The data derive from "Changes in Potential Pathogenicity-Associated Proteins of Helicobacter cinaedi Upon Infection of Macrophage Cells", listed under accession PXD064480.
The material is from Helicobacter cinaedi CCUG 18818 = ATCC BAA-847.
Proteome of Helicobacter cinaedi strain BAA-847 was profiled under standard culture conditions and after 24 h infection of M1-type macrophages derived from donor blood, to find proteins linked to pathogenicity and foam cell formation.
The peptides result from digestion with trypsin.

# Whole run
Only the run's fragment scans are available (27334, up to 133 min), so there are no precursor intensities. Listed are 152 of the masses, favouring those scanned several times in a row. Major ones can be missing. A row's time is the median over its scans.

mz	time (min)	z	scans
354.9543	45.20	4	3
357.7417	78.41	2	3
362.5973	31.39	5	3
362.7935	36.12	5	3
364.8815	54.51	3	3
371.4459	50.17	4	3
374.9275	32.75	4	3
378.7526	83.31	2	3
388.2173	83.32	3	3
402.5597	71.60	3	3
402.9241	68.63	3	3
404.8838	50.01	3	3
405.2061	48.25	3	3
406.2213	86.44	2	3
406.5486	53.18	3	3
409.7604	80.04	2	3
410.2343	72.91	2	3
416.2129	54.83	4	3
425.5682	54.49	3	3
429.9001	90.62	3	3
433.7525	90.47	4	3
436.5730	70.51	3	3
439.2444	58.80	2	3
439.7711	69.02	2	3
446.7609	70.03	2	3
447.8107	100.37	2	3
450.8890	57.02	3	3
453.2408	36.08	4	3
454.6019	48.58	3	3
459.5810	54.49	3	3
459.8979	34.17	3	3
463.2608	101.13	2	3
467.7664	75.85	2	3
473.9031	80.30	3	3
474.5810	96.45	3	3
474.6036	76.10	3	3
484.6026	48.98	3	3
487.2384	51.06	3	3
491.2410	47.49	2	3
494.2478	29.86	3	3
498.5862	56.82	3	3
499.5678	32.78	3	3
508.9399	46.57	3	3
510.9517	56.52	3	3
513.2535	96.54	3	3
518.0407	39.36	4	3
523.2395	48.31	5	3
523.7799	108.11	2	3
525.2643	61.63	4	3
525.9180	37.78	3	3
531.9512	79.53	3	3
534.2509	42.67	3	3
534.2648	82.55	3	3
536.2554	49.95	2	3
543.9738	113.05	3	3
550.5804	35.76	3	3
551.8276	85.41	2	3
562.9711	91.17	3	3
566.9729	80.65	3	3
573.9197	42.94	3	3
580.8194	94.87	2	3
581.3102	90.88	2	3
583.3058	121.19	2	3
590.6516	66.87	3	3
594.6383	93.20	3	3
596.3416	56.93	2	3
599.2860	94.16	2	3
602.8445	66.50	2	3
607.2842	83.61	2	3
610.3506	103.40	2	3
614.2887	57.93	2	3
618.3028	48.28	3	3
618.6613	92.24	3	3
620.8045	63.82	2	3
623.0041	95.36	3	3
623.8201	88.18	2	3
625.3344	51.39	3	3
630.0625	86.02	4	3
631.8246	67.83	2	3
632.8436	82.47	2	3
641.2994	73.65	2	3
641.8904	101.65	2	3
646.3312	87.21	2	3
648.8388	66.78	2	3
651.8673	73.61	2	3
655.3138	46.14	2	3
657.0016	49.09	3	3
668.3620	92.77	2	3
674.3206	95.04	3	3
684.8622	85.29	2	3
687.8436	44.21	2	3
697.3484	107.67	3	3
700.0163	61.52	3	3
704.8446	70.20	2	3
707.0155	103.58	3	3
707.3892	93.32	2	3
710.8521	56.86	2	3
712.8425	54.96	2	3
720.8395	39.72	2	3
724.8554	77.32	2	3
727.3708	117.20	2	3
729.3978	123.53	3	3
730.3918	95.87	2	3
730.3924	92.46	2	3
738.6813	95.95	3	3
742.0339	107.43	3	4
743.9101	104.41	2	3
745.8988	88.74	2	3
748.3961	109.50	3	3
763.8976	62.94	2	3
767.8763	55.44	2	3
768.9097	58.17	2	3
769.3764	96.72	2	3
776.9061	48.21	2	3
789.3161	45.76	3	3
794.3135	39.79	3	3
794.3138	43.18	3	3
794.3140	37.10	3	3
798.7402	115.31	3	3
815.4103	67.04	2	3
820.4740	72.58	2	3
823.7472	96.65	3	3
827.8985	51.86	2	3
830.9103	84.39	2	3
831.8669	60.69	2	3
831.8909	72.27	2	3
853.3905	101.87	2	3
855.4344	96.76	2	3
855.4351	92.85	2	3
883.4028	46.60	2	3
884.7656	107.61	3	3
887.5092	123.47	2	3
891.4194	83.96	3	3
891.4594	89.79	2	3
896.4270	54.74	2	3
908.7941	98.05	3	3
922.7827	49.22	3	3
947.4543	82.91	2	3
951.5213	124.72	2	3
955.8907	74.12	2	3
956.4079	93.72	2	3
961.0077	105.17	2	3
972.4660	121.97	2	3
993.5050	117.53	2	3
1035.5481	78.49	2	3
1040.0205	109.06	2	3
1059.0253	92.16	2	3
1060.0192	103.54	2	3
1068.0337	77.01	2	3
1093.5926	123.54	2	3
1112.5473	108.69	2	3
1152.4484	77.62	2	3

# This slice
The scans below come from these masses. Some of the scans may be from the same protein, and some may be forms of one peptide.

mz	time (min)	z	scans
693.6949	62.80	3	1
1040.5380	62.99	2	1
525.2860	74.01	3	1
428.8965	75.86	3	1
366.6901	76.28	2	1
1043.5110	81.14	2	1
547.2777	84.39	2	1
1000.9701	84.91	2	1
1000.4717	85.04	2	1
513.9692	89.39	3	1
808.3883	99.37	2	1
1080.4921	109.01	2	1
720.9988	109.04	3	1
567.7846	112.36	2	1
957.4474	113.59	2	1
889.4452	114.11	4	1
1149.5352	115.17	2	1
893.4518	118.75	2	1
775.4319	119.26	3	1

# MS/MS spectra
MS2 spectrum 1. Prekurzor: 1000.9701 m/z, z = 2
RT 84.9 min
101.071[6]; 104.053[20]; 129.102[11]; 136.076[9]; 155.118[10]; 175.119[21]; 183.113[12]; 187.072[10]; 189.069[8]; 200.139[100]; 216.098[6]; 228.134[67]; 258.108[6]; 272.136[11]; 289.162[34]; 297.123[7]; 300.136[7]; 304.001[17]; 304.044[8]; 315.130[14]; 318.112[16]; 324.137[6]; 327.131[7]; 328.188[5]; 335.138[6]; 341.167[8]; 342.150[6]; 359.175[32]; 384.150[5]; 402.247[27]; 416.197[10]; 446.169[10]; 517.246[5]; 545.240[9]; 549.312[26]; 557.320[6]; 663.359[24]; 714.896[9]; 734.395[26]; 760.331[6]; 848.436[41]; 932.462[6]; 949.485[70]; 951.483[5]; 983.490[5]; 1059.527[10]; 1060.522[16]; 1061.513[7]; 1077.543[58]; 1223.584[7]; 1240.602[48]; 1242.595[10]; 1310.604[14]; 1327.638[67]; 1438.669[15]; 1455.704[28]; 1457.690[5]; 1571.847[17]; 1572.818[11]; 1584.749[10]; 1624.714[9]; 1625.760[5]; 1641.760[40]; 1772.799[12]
Fragment ions:
y1 175.119
y2 289.162
y3 402.247
y4 549.312
y5 663.359
y6 734.395
y7 848.436
y8 949.485
y9 1077.543
y10 1240.602
y11 1327.638
y12 1455.704
y13 1584.749
y14 1641.760
y15 1772.799
b2 228.134
b3 359.175
b4 416.197
b5 545.240
b7 760.331
y2-NH3 272.136
y8-NH3 932.462
y9-H2O 1059.527
y9-NH3 1060.522
y10-NH3 1223.584
y11-NH3 1310.604
y12-NH3 1438.669
b3-H2O 341.167
b3-NH3 342.150
a2 200.139
a5 517.246
internal-GE 187.072
internal-MG 189.069
internal-QS 216.098
internal-EQ 258.108
internal-GEQ 315.130
internal-MGE 318.112
internal-MGEQ 446.169
imm(Q) 101.071
imm(M) 104.053
imm(Y) 136.076
Sequence: NLMGEQSYQTNANFINR isolated at M+1
How sure: 99%
Alternatives: none found

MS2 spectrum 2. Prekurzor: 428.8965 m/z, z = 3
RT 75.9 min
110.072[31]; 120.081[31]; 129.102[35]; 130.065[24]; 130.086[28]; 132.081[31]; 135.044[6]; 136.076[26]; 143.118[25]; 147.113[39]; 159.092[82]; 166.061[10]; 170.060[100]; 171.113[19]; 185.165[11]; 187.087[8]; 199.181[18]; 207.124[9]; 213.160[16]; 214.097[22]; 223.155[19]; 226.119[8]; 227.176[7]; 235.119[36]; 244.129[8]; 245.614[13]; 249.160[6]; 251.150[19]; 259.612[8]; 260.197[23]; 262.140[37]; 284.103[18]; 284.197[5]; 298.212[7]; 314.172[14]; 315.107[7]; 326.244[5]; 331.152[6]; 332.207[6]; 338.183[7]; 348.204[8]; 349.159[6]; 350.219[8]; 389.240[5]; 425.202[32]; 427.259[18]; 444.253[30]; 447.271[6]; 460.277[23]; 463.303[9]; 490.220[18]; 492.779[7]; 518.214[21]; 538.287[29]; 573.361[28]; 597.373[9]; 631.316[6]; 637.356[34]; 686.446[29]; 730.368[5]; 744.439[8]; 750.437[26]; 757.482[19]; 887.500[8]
Fragment ions:
y1 147.113
y2 262.140
y3 425.202
y4 538.287
y5 637.356
y6 750.437
y7 887.500
y7²⁺ 444.253
y8²⁺ 492.779
y1-H2O 129.102
y1-NH3 130.086
y2-H2O 244.129
b2-NH3 284.103
b4-NH3 518.214
b4-NH3²⁺ 259.612
b6-NH3 730.368
internal-IVL 326.244
internal-PHI 348.204
internal-NPH 349.159
internal-HIV 350.219
internal-PHIV 447.271
internal-HIVL 463.303
imm(H) 110.072
imm(Y) 136.076
imm(W) 159.092
Sequence: WNPHIVLYDK
How sure: 99%
Alternatives: none found
Probable second peptide in the scan: VAIIAELK (2+), giving b2 171.113, y2 260.197, b3 284.197, y3 389.240, y4 460.277, y5 573.361, y6 686.446, y7 757.482

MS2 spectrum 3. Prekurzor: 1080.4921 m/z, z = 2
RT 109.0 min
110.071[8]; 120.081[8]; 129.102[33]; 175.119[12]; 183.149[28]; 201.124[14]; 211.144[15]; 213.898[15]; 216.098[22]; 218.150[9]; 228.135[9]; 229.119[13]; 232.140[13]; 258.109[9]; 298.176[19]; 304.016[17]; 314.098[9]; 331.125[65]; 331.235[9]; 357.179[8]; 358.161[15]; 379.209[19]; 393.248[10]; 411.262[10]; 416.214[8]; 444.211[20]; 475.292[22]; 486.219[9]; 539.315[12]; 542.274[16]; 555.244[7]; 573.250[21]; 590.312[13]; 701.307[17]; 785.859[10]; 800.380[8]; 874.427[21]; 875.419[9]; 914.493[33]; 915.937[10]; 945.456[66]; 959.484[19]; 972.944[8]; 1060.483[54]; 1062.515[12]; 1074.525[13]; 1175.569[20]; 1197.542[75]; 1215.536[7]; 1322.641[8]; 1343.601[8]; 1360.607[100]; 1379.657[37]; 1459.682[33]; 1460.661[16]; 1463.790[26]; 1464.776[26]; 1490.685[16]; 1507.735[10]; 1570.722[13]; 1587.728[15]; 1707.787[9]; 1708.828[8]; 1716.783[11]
Fragment ions:
y1 175.119
y2 232.140
y3 379.209
y4 542.274
y7 874.427
y8 945.456
y9 1060.483
y10 1197.542
y11 1360.607
y12 1459.682
y13 1587.728
y14 1716.783
y16²⁺ 972.944
b2 216.098
b3 331.125
b4 444.211
b5 573.250
b6 701.307
b7 800.380
b10 1215.536
b12 1343.601
y13-NH3 1570.722
y13-NH3²⁺ 785.859
b3-NH3 314.098
b5-H2O 555.244
a4 416.214
internal-DL-CO 201.124
internal-QV 228.135
internal-DL 229.119
internal-EQ 258.109
internal-QDL 357.179
internal-DLE 358.161
internal-QDLE 486.219
imm(H) 110.071
imm(F) 120.081
Sequence: SQDLEQVYHDAGQFYFGR
How sure: 99%
Alternatives: none found

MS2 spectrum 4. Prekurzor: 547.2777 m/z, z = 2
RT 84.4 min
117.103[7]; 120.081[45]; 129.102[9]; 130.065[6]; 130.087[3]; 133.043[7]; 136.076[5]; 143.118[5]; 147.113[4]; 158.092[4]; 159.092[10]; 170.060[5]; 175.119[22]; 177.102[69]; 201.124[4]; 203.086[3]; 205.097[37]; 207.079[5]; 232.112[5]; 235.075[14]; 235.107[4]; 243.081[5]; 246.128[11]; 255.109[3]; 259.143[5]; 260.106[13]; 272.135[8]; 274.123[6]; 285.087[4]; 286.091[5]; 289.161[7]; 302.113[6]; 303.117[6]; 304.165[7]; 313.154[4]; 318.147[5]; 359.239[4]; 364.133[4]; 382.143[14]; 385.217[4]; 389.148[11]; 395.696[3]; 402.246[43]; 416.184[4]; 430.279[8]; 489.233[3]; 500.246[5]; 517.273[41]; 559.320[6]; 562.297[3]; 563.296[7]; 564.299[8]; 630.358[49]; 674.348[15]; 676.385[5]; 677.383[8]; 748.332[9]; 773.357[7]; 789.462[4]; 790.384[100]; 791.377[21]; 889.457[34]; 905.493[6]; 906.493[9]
Fragment ions:
y1 175.119
y2 289.161
y3 402.246
y4 517.273
y4²⁺ 259.143
y5 630.358
y6 790.384
y6²⁺ 395.696
y7 889.457
b2 205.097
b3 304.165
y1-NH3 158.092
y2-NH3 272.135
y3-NH3 385.217
y4-NH3 500.246
y6-NH3 773.357
a2 177.102
internal-VC[+57.0215]-CO 232.112
internal-C[+57.0215]L-CO 246.128
internal-VC[+57.0215] 260.106
internal-C[+57.0215]L 274.123
internal-C[+57.0215]LD 389.148
imm(F) 120.081
imm(C(cam)) 133.043
Sequence: GFVC[+57.0215]LDINR
How sure: 99%
Alternatives: none found

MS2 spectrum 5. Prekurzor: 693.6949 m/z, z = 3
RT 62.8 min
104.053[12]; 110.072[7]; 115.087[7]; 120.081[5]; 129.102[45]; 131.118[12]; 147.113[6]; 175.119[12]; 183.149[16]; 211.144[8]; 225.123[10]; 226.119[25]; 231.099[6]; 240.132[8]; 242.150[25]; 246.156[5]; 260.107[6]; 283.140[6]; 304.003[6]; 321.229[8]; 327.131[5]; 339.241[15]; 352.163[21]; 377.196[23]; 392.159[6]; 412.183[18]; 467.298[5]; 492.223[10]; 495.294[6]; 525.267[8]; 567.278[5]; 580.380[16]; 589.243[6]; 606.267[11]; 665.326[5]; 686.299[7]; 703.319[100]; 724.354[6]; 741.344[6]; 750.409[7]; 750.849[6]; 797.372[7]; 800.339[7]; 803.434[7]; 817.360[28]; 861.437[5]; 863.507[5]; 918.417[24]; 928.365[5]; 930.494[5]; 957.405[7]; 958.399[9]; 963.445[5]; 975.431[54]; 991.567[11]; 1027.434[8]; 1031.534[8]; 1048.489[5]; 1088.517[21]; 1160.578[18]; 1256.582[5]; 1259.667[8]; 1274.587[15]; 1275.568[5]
Fragment ions:
y1 175.119
y2 246.156
y3 377.196
y4 492.223
y5 606.267
y6 703.319
y6²⁺ 352.163
y7 817.360
y8 918.417
y9 975.431
y10 1088.517
y12 1274.587
b2 242.150
b4 467.298
b5 580.380
y5-NH3 589.243
y6-NH3 686.299
y7-NH3 800.339
y9-NH3 958.399
y14-H2O²⁺ 741.344
b2-NH3 225.123
internal-PI-CO 183.149
internal-PI 211.144
internal-PQ 226.119
internal-PQG 283.140
internal-PND 327.131
internal-KPI 339.241
internal-PQGE 412.183
internal-PQGEL 525.267
imm(M) 104.053
Sequence: LQKPIPQGELGTNPNDMAR
How sure: 99%
Alternatives: none found

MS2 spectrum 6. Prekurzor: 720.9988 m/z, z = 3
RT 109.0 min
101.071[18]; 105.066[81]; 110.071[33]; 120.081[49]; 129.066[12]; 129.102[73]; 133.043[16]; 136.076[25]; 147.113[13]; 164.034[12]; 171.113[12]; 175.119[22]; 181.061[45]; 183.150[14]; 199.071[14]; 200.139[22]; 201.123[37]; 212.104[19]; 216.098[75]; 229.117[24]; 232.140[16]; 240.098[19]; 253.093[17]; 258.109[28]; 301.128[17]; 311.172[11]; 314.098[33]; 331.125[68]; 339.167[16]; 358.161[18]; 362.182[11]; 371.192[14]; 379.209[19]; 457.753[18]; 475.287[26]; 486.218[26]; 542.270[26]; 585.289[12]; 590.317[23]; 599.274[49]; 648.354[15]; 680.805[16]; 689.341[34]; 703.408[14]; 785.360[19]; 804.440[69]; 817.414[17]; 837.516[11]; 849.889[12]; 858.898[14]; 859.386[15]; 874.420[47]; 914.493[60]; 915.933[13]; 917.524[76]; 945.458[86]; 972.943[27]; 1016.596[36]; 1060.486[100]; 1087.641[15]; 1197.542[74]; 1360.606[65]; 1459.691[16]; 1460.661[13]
Fragment ions:
y1 175.119
y2 232.140
y3 379.209
y4 542.270
y5 689.341
y7 874.420
y8 945.458
y9 1060.486
y10 1197.542
y10²⁺ 599.274
y11 1360.606
y11²⁺ 680.805
y14²⁺ 858.898
y16²⁺ 972.943
b2 216.098
b3 331.125
y3-NH3 362.182
y13-H2O²⁺ 785.360
y14-H2O²⁺ 849.889
b2-NH3 199.071
b3-NH3 314.098
internal-AG 129.066
internal-DL-CO 201.123
internal-DL 229.117
internal-EQ-H2O 240.098
internal-HD 253.093
internal-EQ 258.109
internal-YH 301.128
internal-DLE 358.161
internal-LEQ 371.192
internal-QDLE 486.218
imm(Q) 101.071
imm(H) 110.071
imm(F) 120.081
imm(Y) 136.076
Sequence: SQDLEQVYHDAGQFYFGR isolated at M+1
How sure: 99%
Alternatives: none found

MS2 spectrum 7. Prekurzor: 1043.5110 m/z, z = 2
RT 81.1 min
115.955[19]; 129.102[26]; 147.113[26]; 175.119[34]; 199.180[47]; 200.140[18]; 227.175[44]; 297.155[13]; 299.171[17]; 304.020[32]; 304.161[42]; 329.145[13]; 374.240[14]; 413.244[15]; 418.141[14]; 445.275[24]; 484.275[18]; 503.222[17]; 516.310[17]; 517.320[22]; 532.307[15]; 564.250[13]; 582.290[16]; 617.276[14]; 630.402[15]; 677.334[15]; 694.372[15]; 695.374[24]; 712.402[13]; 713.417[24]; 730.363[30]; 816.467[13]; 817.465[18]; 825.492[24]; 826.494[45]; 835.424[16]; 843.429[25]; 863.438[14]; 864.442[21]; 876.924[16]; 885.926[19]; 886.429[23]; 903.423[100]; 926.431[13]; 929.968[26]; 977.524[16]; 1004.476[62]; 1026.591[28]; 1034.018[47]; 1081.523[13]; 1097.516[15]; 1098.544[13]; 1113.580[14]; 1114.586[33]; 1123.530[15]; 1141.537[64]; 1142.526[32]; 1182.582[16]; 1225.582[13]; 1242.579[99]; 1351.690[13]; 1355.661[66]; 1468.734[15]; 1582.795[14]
Fragment ions: no assignments
Sequence: no confident match

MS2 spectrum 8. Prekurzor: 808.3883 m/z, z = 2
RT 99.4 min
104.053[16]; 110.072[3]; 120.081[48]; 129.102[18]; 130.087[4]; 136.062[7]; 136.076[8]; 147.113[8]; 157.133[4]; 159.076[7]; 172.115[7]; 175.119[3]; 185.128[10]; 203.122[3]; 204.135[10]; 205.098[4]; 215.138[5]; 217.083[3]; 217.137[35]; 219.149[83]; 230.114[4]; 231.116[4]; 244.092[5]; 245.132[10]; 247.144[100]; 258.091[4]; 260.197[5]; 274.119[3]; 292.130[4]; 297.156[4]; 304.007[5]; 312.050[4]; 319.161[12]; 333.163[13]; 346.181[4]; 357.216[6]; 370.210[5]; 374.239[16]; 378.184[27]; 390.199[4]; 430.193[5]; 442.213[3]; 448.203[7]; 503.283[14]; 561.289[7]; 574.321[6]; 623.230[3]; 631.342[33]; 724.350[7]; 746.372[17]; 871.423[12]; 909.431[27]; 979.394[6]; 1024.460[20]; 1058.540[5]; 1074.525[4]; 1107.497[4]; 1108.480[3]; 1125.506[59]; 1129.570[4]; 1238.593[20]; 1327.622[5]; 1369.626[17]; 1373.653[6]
Fragment ions:
y1 147.113
y2 260.197
y3 374.239
y4 503.283
y5 574.321
y6 631.342
y7 746.372
y8 909.431
y9 1024.460
y10 1125.506
y11 1238.593
y12 1369.626
b2 247.144
b3 378.184
y1-H2O 129.102
y1-NH3 130.087
y3-NH3 357.216
y10-H2O 1107.497
y10-NH3 1108.480
a2 219.149
internal-VM-CO 203.122
internal-IT 215.138
internal-TD 217.083
internal-MI-CO 217.137
internal-VM 231.116
internal-EN 244.092
internal-MI 245.132
internal-MIT 346.181
imm(M) 104.053
imm(F) 120.081
imm(Y) 136.076
Sequence: FVMITDYDGAENLK
How sure: 99%
Alternatives: none found

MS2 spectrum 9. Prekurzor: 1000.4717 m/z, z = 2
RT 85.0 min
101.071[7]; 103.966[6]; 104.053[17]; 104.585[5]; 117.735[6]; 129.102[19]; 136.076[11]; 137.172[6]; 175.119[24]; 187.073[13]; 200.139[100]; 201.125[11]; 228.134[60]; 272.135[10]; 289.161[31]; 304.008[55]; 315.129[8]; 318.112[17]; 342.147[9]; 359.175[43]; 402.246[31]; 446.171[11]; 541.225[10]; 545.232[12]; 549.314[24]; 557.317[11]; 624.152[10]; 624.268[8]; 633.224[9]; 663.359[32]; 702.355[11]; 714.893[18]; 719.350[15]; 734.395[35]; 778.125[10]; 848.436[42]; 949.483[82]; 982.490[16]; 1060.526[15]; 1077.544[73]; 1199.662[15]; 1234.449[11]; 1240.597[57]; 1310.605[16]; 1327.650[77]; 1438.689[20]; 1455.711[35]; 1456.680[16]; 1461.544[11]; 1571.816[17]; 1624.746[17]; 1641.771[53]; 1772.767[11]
Fragment ions:
y1 175.119
y2 289.161
y3 402.246
y4 549.314
y5 663.359
y6 734.395
y7 848.436
y8 949.483
y9 1077.544
y10 1240.597
y11 1327.650
y12 1455.711
y14 1641.771
b2 228.134
b3 359.175
b5 545.232
y2-NH3 272.135
y9-NH3 1060.526
y11-NH3 1310.605
y12-H2O²⁺ 719.350
y14-NH3 1624.746
b3-NH3 342.147
a2 200.139
internal-GE 187.073
internal-GEQ 315.129
internal-MGE 318.112
internal-MGEQ 446.171
imm(Q) 101.071
imm(M) 104.053
imm(Y) 136.076
Sequence: NLMGEQSYQTNANFINR
How sure: 99%
Alternatives: none found

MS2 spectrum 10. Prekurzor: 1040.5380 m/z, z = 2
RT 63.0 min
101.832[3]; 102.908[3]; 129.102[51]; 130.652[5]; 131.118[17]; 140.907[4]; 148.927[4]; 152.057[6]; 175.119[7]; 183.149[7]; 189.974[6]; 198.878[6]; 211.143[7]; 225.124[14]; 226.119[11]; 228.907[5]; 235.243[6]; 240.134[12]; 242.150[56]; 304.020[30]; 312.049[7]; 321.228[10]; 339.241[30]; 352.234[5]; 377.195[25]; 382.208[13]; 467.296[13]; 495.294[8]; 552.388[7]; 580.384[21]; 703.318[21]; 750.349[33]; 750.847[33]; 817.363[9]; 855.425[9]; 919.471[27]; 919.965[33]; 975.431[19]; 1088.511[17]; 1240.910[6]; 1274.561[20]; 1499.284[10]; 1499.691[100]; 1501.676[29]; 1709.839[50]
Fragment ions:
y1 175.119
y3 377.195
y6 703.318
y7 817.363
y9 975.431
y10 1088.511
y12 1274.561
y14 1499.691
y14²⁺ 750.349
y16 1709.839
y16²⁺ 855.425
y17²⁺ 919.471
b2 242.150
b4 467.296
b5 580.384
b2-NH3 225.124
b3-H2O 352.234
a5 552.388
internal-PI-CO 183.149
internal-PI 211.143
internal-PQ 226.119
internal-KPI 339.241
y14²⁺ 13C 750.847
Sequence: LQKPIPQGELGTNPNDMAR isolated at M+1
How sure: 99%
Alternatives: none found

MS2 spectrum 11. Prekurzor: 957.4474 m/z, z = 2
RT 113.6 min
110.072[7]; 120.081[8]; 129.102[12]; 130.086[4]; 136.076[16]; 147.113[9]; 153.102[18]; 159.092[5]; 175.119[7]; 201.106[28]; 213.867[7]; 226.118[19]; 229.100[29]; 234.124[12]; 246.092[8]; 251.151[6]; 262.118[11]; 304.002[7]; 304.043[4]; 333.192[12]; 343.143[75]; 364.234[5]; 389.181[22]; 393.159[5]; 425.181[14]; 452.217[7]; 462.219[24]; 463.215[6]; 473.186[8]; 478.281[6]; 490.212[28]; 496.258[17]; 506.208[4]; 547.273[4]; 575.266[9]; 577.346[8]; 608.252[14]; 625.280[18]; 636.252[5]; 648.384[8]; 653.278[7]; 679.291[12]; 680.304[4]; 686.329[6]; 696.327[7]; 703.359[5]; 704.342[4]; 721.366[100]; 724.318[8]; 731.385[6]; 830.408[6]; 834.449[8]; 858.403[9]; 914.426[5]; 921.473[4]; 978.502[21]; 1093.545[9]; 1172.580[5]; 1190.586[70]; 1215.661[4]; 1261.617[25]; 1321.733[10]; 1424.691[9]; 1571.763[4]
Fragment ions:
y1 147.113
y2 333.192
y3 496.258
y5 721.366
y6 834.449
y7 921.473
y8 978.502
y9 1093.545
y9²⁺ 547.273
y10 1190.586
y11 1261.617
y12 1424.691
y13 1571.763
b2 229.100
b3 343.143
b4 490.212
b5 653.278
b6 724.318
y1-H2O 129.102
y1-NH3 130.086
y5-NH3 704.342
y10-H2O 1172.580
b4-NH3 473.186
b5-NH3 636.252
a2 201.106
a4 462.219
a5 625.280
internal-PQ 226.118
internal-NF-CO 234.124
internal-MN 246.092
internal-NF 262.118
internal-PQY 389.181
internal-MNF 393.159
internal-NFY 425.181
internal-PQYW 575.266
imm(F) 120.081
imm(Y) 136.076
imm(W) 159.092
Sequence: PMNFYAPDGSLPQYWK
How sure: 99%
Alternatives: none found

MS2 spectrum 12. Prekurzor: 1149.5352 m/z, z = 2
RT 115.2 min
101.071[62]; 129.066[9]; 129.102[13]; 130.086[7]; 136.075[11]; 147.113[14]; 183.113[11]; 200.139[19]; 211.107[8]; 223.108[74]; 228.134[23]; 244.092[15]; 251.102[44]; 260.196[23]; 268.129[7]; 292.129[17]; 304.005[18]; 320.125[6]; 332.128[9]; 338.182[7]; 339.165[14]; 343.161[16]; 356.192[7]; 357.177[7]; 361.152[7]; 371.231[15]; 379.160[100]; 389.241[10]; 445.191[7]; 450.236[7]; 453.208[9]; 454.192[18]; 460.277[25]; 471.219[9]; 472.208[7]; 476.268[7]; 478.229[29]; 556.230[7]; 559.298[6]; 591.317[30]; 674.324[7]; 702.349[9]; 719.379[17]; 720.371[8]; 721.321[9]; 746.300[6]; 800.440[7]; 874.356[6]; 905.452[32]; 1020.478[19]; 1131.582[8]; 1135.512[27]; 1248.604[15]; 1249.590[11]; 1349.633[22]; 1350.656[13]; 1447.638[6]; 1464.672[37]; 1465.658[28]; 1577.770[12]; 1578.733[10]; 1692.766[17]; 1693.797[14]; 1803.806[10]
Fragment ions:
y1 147.113
y2 260.196
y3 389.241
y4 460.277
y5 591.317
y6 719.379
y7 905.452
y8 1020.478
y9 1135.512
y10 1248.604
y11 1349.633
y12 1464.672
y13 1577.770
y14 1692.766
b2 251.102
b3 379.160
b4 478.229
b6 721.321
y1-H2O 129.102
y1-NH3 130.086
y3-H2O 371.231
y6-NH3 702.349
y12-NH3 1447.638
y15-NH3 1803.806
b3-H2O 361.152
a2 223.108
a4 450.236
internal-QV-CO 200.139
internal-QV 228.134
internal-QD 244.092
internal-YQ 292.129
internal-MAE 332.128
internal-VQD 343.161
internal-QVQ 356.192
internal-QDI 357.177
internal-DIDT 445.191
internal-QVQD 471.219
internal-QDID 472.208
imm(Q) 101.071
imm(Y) 136.075
Sequence: SYQVQDIDTLDDWQMAEIK
How sure: 99%
Alternatives: none found

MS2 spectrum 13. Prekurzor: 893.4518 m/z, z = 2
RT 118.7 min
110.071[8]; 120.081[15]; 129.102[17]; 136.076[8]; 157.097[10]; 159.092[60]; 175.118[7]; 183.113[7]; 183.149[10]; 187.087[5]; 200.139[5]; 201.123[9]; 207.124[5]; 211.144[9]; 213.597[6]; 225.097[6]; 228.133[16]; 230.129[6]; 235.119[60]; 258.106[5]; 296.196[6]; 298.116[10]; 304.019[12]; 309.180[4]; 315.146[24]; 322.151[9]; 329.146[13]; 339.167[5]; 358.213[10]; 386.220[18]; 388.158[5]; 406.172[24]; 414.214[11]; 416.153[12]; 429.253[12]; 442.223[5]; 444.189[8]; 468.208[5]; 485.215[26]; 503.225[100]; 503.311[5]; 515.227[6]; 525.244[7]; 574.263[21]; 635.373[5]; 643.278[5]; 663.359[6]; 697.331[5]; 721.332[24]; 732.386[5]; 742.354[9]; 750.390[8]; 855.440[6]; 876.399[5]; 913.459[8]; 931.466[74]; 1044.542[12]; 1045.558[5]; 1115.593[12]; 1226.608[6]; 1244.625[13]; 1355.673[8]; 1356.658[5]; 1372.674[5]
Fragment ions:
y3 406.172
y4 503.225
y5 574.263
y6 721.332
y8 931.466
y9 1044.542
y10 1115.593
y11 1244.625
y12 1372.674
b2 157.097
b3 228.133
b4 414.214
b7 742.354
b8 855.440
y3-H2O 388.158
y4-H2O 485.215
y8-H2O 913.459
y11-H2O 1226.608
y12-NH3 1355.673
b5-NH3 525.244
b14-H2O²⁺ 750.390
a2 129.102
a3 200.139
a4 386.220
internal-LP-CO 183.149
internal-PH-CO 207.124
internal-LP 211.144
internal-HS 225.097
internal-PH 235.119
internal-QE 258.106
internal-WQ 315.146
internal-PHS 322.151
internal-QEA 329.146
internal-PIF 358.213
internal-PIFA 429.253
internal-WQE 444.189
internal-AWQE 515.227
internal-PIFAPH 663.359
imm(H) 110.071
imm(F) 120.081
imm(Y) 136.076
imm(W) 159.092
Sequence: VGAWQEALPIFAPHSY
How sure: 99%
Alternatives: none found

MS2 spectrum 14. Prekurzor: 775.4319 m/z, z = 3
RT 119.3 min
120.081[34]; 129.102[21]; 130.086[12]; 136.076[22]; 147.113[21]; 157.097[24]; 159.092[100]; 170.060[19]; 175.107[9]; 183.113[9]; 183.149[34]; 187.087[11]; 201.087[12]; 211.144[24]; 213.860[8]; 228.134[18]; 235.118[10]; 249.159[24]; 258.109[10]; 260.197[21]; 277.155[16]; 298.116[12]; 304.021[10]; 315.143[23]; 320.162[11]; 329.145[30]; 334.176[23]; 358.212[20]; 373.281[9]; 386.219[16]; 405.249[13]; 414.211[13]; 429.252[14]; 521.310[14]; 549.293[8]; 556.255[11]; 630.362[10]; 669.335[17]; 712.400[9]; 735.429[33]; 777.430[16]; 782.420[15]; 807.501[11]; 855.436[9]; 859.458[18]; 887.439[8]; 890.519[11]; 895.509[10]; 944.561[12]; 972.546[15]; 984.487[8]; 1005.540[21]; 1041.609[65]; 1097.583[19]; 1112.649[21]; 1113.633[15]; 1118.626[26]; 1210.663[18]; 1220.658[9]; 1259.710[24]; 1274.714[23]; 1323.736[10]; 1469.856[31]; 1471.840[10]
Relative to scan 13, the neutral mass is about 538.38 Da heavier. Recurring here: that scan's b2, b3, b4 and b8. Shifted by that mass: scan 13's y3 to 944.561 (y8 here), y4 to 1041.609 (y9 here), y5 to 1112.649 (y10 here), y6 to 1259.710 (y11 here), y8 to 1469.856 (y13 here).
Fragment ions:
y1 147.113
y2 260.197
y3 373.281
y7 807.501
y8 944.561
y9 1041.609
y9²⁺ 521.310
y10 1112.649
y11 1259.710
y11²⁺ 630.362
y13 1469.856
y13²⁺ 735.429
b2 157.097
b3 228.134
b4 414.211
b8 855.436
y1-NH3 130.086
a2 129.102
a4 386.219
internal-LP-CO 183.149
internal-EA 201.087
internal-LP 211.144
internal-PH 235.118
internal-QE 258.109
internal-WQ 315.143
internal-QEA 329.145
internal-PIF 358.212
internal-PIFA 429.252
internal-PHSYA 556.255
internal-PHSYAI 669.335
imm(F) 120.081
imm(Y) 136.076
imm(W) 159.092
Sequence: VGAWQEALPIFAPHSYAIILK
How sure: 99%
Alternatives: none found
Probable second peptide in the scan: IYGVLDITDSLTLK (2+), giving b2 277.155, b3 334.176, y7 777.430, y8 890.519, y9 1005.540, y10 1118.626, y12 1274.714

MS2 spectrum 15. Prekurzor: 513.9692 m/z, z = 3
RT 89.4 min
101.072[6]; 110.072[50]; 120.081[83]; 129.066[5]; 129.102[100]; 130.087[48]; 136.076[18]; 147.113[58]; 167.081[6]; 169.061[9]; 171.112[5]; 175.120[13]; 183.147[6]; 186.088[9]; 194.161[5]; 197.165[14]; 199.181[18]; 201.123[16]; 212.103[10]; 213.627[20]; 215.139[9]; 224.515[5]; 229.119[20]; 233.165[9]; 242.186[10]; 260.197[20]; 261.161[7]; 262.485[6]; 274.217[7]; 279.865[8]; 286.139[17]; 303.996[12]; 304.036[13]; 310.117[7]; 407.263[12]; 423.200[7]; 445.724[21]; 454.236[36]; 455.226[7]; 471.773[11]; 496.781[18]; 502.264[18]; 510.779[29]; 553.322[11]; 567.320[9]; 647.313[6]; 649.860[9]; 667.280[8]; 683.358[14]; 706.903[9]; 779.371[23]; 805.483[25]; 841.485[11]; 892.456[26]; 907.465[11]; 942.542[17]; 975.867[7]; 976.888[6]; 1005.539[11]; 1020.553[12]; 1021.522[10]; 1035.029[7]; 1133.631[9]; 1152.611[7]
Fragment ions:
y1 147.113
y2 260.197
y3 407.263
y7 805.483
y8 942.542
y8²⁺ 471.773
y11²⁺ 649.860
b2 242.186
b8 907.465
b8²⁺ 454.236
b9 1020.553
b9²⁺ 510.779
b10 1133.631
b10²⁺ 567.320
y1-H2O 129.102
y1-NH3 130.087
b8-NH3²⁺ 445.724
b9-NH3²⁺ 502.264
internal-LD-CO 201.123
internal-LD 229.119
internal-IF-CO 233.165
internal-IF 261.161
internal-GDL 286.139
internal-HGD 310.117
internal-HGDL 423.200
imm(Q) 101.072
imm(H) 110.072
imm(F) 120.081
Sequence: KLDLQHGDLIFIK
How sure: 99%
Alternatives: none found

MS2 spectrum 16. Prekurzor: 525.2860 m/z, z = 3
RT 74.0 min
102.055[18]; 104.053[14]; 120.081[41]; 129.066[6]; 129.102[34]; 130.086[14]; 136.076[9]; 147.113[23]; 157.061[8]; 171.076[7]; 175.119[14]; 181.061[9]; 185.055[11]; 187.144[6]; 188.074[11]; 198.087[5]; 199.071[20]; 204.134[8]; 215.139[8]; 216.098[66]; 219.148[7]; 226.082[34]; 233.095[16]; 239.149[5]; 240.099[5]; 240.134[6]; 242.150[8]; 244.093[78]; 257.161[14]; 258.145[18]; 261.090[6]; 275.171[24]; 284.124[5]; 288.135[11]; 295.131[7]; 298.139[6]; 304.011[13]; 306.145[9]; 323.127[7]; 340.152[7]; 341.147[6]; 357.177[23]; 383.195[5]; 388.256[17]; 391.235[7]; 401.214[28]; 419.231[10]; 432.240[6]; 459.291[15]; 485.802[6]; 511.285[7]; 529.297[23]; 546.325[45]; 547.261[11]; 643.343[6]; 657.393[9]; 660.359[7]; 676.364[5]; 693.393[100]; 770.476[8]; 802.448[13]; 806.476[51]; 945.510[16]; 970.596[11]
Fragment ions: no assignments
Sequence: unidentified

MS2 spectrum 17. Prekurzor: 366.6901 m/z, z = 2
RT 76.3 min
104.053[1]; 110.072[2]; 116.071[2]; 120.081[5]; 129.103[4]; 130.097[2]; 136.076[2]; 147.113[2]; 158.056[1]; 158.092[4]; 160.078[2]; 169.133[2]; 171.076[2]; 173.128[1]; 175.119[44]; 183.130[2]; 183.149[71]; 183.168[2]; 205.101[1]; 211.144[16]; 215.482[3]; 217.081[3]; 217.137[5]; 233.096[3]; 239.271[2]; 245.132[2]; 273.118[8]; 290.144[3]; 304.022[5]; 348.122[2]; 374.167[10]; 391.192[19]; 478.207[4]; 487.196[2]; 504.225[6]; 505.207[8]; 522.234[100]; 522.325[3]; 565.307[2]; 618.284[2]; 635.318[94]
Fragment ions: no assignments
Sequence: no peptide assigned

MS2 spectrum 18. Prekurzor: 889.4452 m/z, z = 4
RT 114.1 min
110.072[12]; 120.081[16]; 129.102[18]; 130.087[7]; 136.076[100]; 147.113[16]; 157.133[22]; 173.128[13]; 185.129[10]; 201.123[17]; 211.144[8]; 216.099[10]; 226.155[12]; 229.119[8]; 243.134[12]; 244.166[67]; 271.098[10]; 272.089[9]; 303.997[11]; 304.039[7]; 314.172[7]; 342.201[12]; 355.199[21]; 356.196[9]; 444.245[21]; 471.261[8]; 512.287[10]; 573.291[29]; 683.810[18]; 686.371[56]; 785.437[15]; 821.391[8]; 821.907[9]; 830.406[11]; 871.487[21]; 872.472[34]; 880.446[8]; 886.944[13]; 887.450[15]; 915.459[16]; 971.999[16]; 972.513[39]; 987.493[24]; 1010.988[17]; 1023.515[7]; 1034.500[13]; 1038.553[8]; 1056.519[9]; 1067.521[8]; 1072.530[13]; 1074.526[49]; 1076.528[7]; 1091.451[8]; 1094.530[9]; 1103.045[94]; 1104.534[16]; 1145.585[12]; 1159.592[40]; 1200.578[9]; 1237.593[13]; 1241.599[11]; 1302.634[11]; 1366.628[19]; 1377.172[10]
Fragment ions:
y1 147.113
y2 244.166
y4 444.245
y5 573.291
y6 686.371
y7 785.437
y8 872.472
y9 987.493
y10 1074.526
y11 1237.593
y19²⁺ 1067.521
b2 185.129
b5 471.261
b10 1072.530
b15²⁺ 830.406
b16²⁺ 886.944
b17²⁺ 915.459
b18²⁺ 971.999
b20²⁺ 1103.045
b21²⁺ 1159.592
b30³⁺ 1104.534
y1-H2O 129.102
y1-NH3 130.087
y2-H2O 226.155
y3-H2O 355.199
y10-H2O 1056.519
b12-NH3 1241.599
b15-H2O²⁺ 821.391
b20-NH3²⁺ 1094.530
b25-NH3²⁺ 1377.172
a2 157.133
internal-IS-CO 173.128
internal-IS 201.123
internal-SQ 216.099
internal-EV 229.119
internal-LE 243.134
internal-LEA 314.172
internal-VLE 342.201
imm(H) 110.072
imm(F) 120.081
imm(Y) 136.076
b16²⁺ 13C 887.450
Sequence: AISQATQKDEVSYTHIGIFDLYSDSVLEAEPK
How sure: 99%
Alternatives: none found

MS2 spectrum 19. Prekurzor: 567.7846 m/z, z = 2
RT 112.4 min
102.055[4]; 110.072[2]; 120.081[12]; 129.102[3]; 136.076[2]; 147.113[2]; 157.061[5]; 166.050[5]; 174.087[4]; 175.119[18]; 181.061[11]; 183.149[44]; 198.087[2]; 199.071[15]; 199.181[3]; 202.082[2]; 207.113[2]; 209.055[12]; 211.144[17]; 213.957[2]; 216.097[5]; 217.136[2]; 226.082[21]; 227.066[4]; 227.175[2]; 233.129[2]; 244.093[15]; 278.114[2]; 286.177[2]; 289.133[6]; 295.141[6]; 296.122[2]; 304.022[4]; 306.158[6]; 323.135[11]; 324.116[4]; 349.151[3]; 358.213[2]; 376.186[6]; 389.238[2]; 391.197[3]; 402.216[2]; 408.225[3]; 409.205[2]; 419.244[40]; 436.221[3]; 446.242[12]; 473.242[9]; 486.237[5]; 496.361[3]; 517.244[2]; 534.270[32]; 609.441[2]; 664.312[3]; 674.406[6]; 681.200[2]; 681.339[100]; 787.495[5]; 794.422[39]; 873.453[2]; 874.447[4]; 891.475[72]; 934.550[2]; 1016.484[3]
Fragment ions:
y1 175.119
y2 306.158
y3 419.244
y4 534.270
y5 681.339
y6 794.422
y7 891.475
y7²⁺ 446.242
b2 244.093
y2-NH3 289.133
y3-NH3 402.216
y4-NH3 517.244
y5-NH3 664.312
y7-NH3 874.447
b2-H2O 226.082
b2-NH3 227.066
b3-H2O 323.135
b3-NH3 324.116
b4-H2O 436.221
a1 102.055
a2 216.097
internal-PL-CO 183.149
internal-PL 211.144
internal-PLF 358.213
internal-LFD 376.186
internal-PLFD 473.242
imm(F) 120.081
Sequence: ENPLFDIMR
How sure: 99%
Alternatives: none found
Probable second peptide in the scan: NSFITALLEK (2+), giving y1 147.113, b2 202.082, b3 349.151, y3 389.238, y6 674.406, y7 787.495

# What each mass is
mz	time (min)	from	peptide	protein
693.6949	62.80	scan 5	LQKPIPQGELGTNPNDMAR	Permuted papain-like amidase YaeF/Yiix C92 family enzyme (A0AAI8MN09)
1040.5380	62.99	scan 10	LQKPIPQGELGTNPNDMAR isolated at M+1	Permuted papain-like amidase YaeF/Yiix C92 family enzyme (A0AAI8MN09)
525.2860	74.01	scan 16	unlabelled	-
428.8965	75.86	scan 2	WNPHIVLYDK	Periplasmic protein (A0AAI8QGX9)
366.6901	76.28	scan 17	unlabelled	-
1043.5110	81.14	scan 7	unlabelled	-
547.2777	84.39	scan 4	GFVC[+57.0215]LDINR	Periplasmic protein (A0AAI8QGX9)
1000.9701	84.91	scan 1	NLMGEQSYQTNANFINR isolated at M+1	Periplasmic protein (A0AAI8QGX9)
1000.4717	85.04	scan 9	NLMGEQSYQTNANFINR	Periplasmic protein (A0AAI8QGX9)
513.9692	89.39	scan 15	KLDLQHGDLIFIK	Permuted papain-like amidase YaeF/Yiix C92 family enzyme (A0AAI8MN09)
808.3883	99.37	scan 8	FVMITDYDGAENLK	Periplasmic protein (A0AAI8QGX9)
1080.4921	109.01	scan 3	SQDLEQVYHDAGQFYFGR	neuA
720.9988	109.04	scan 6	SQDLEQVYHDAGQFYFGR isolated at M+1	neuA
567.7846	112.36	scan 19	ENPLFDIMR	Permuted papain-like amidase YaeF/Yiix C92 family enzyme (A0AAI8MN09)
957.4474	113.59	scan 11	PMNFYAPDGSLPQYWK	Permuted papain-like amidase YaeF/Yiix C92 family enzyme (A0AAI8MN09)
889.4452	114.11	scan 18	AISQATQKDEVSYTHIGIFDLYSDSVLEAEPK	Permuted papain-like amidase YaeF/Yiix C92 family enzyme (A0AAI8MN09)
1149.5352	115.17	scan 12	SYQVQDIDTLDDWQMAEIK	neuA
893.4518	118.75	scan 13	VGAWQEALPIFAPHSY	neuA
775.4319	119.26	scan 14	VGAWQEALPIFAPHSYAIILK	neuA

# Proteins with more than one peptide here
- Scans 1, 2, 4, 8 and 9: 4 peptides of Periplasmic protein (HCBAA847_0966, A0AAI8QGX9). These scans cover residues 26-42, 147-155, 213-222 and 249-262 of its 270 residues.
- Scans 3, 6, 12, 13 and 14: 4 peptides of Pseudaminic acid cytidylyltransferase (neuA, A0AAI8MP97). These scans cover residues 165-222 of its 234 residues.
- Scans 5, 10, 11, 15, 18 and 19: 5 peptides of Permuted papain-like amidase YaeF/Yiix C92 family enzyme (HCBAA847_1278, A0AAI8MN09). These scans cover residues 40-52, 61-92, 106-114, 174-189 and 195-213 of its 223 residues.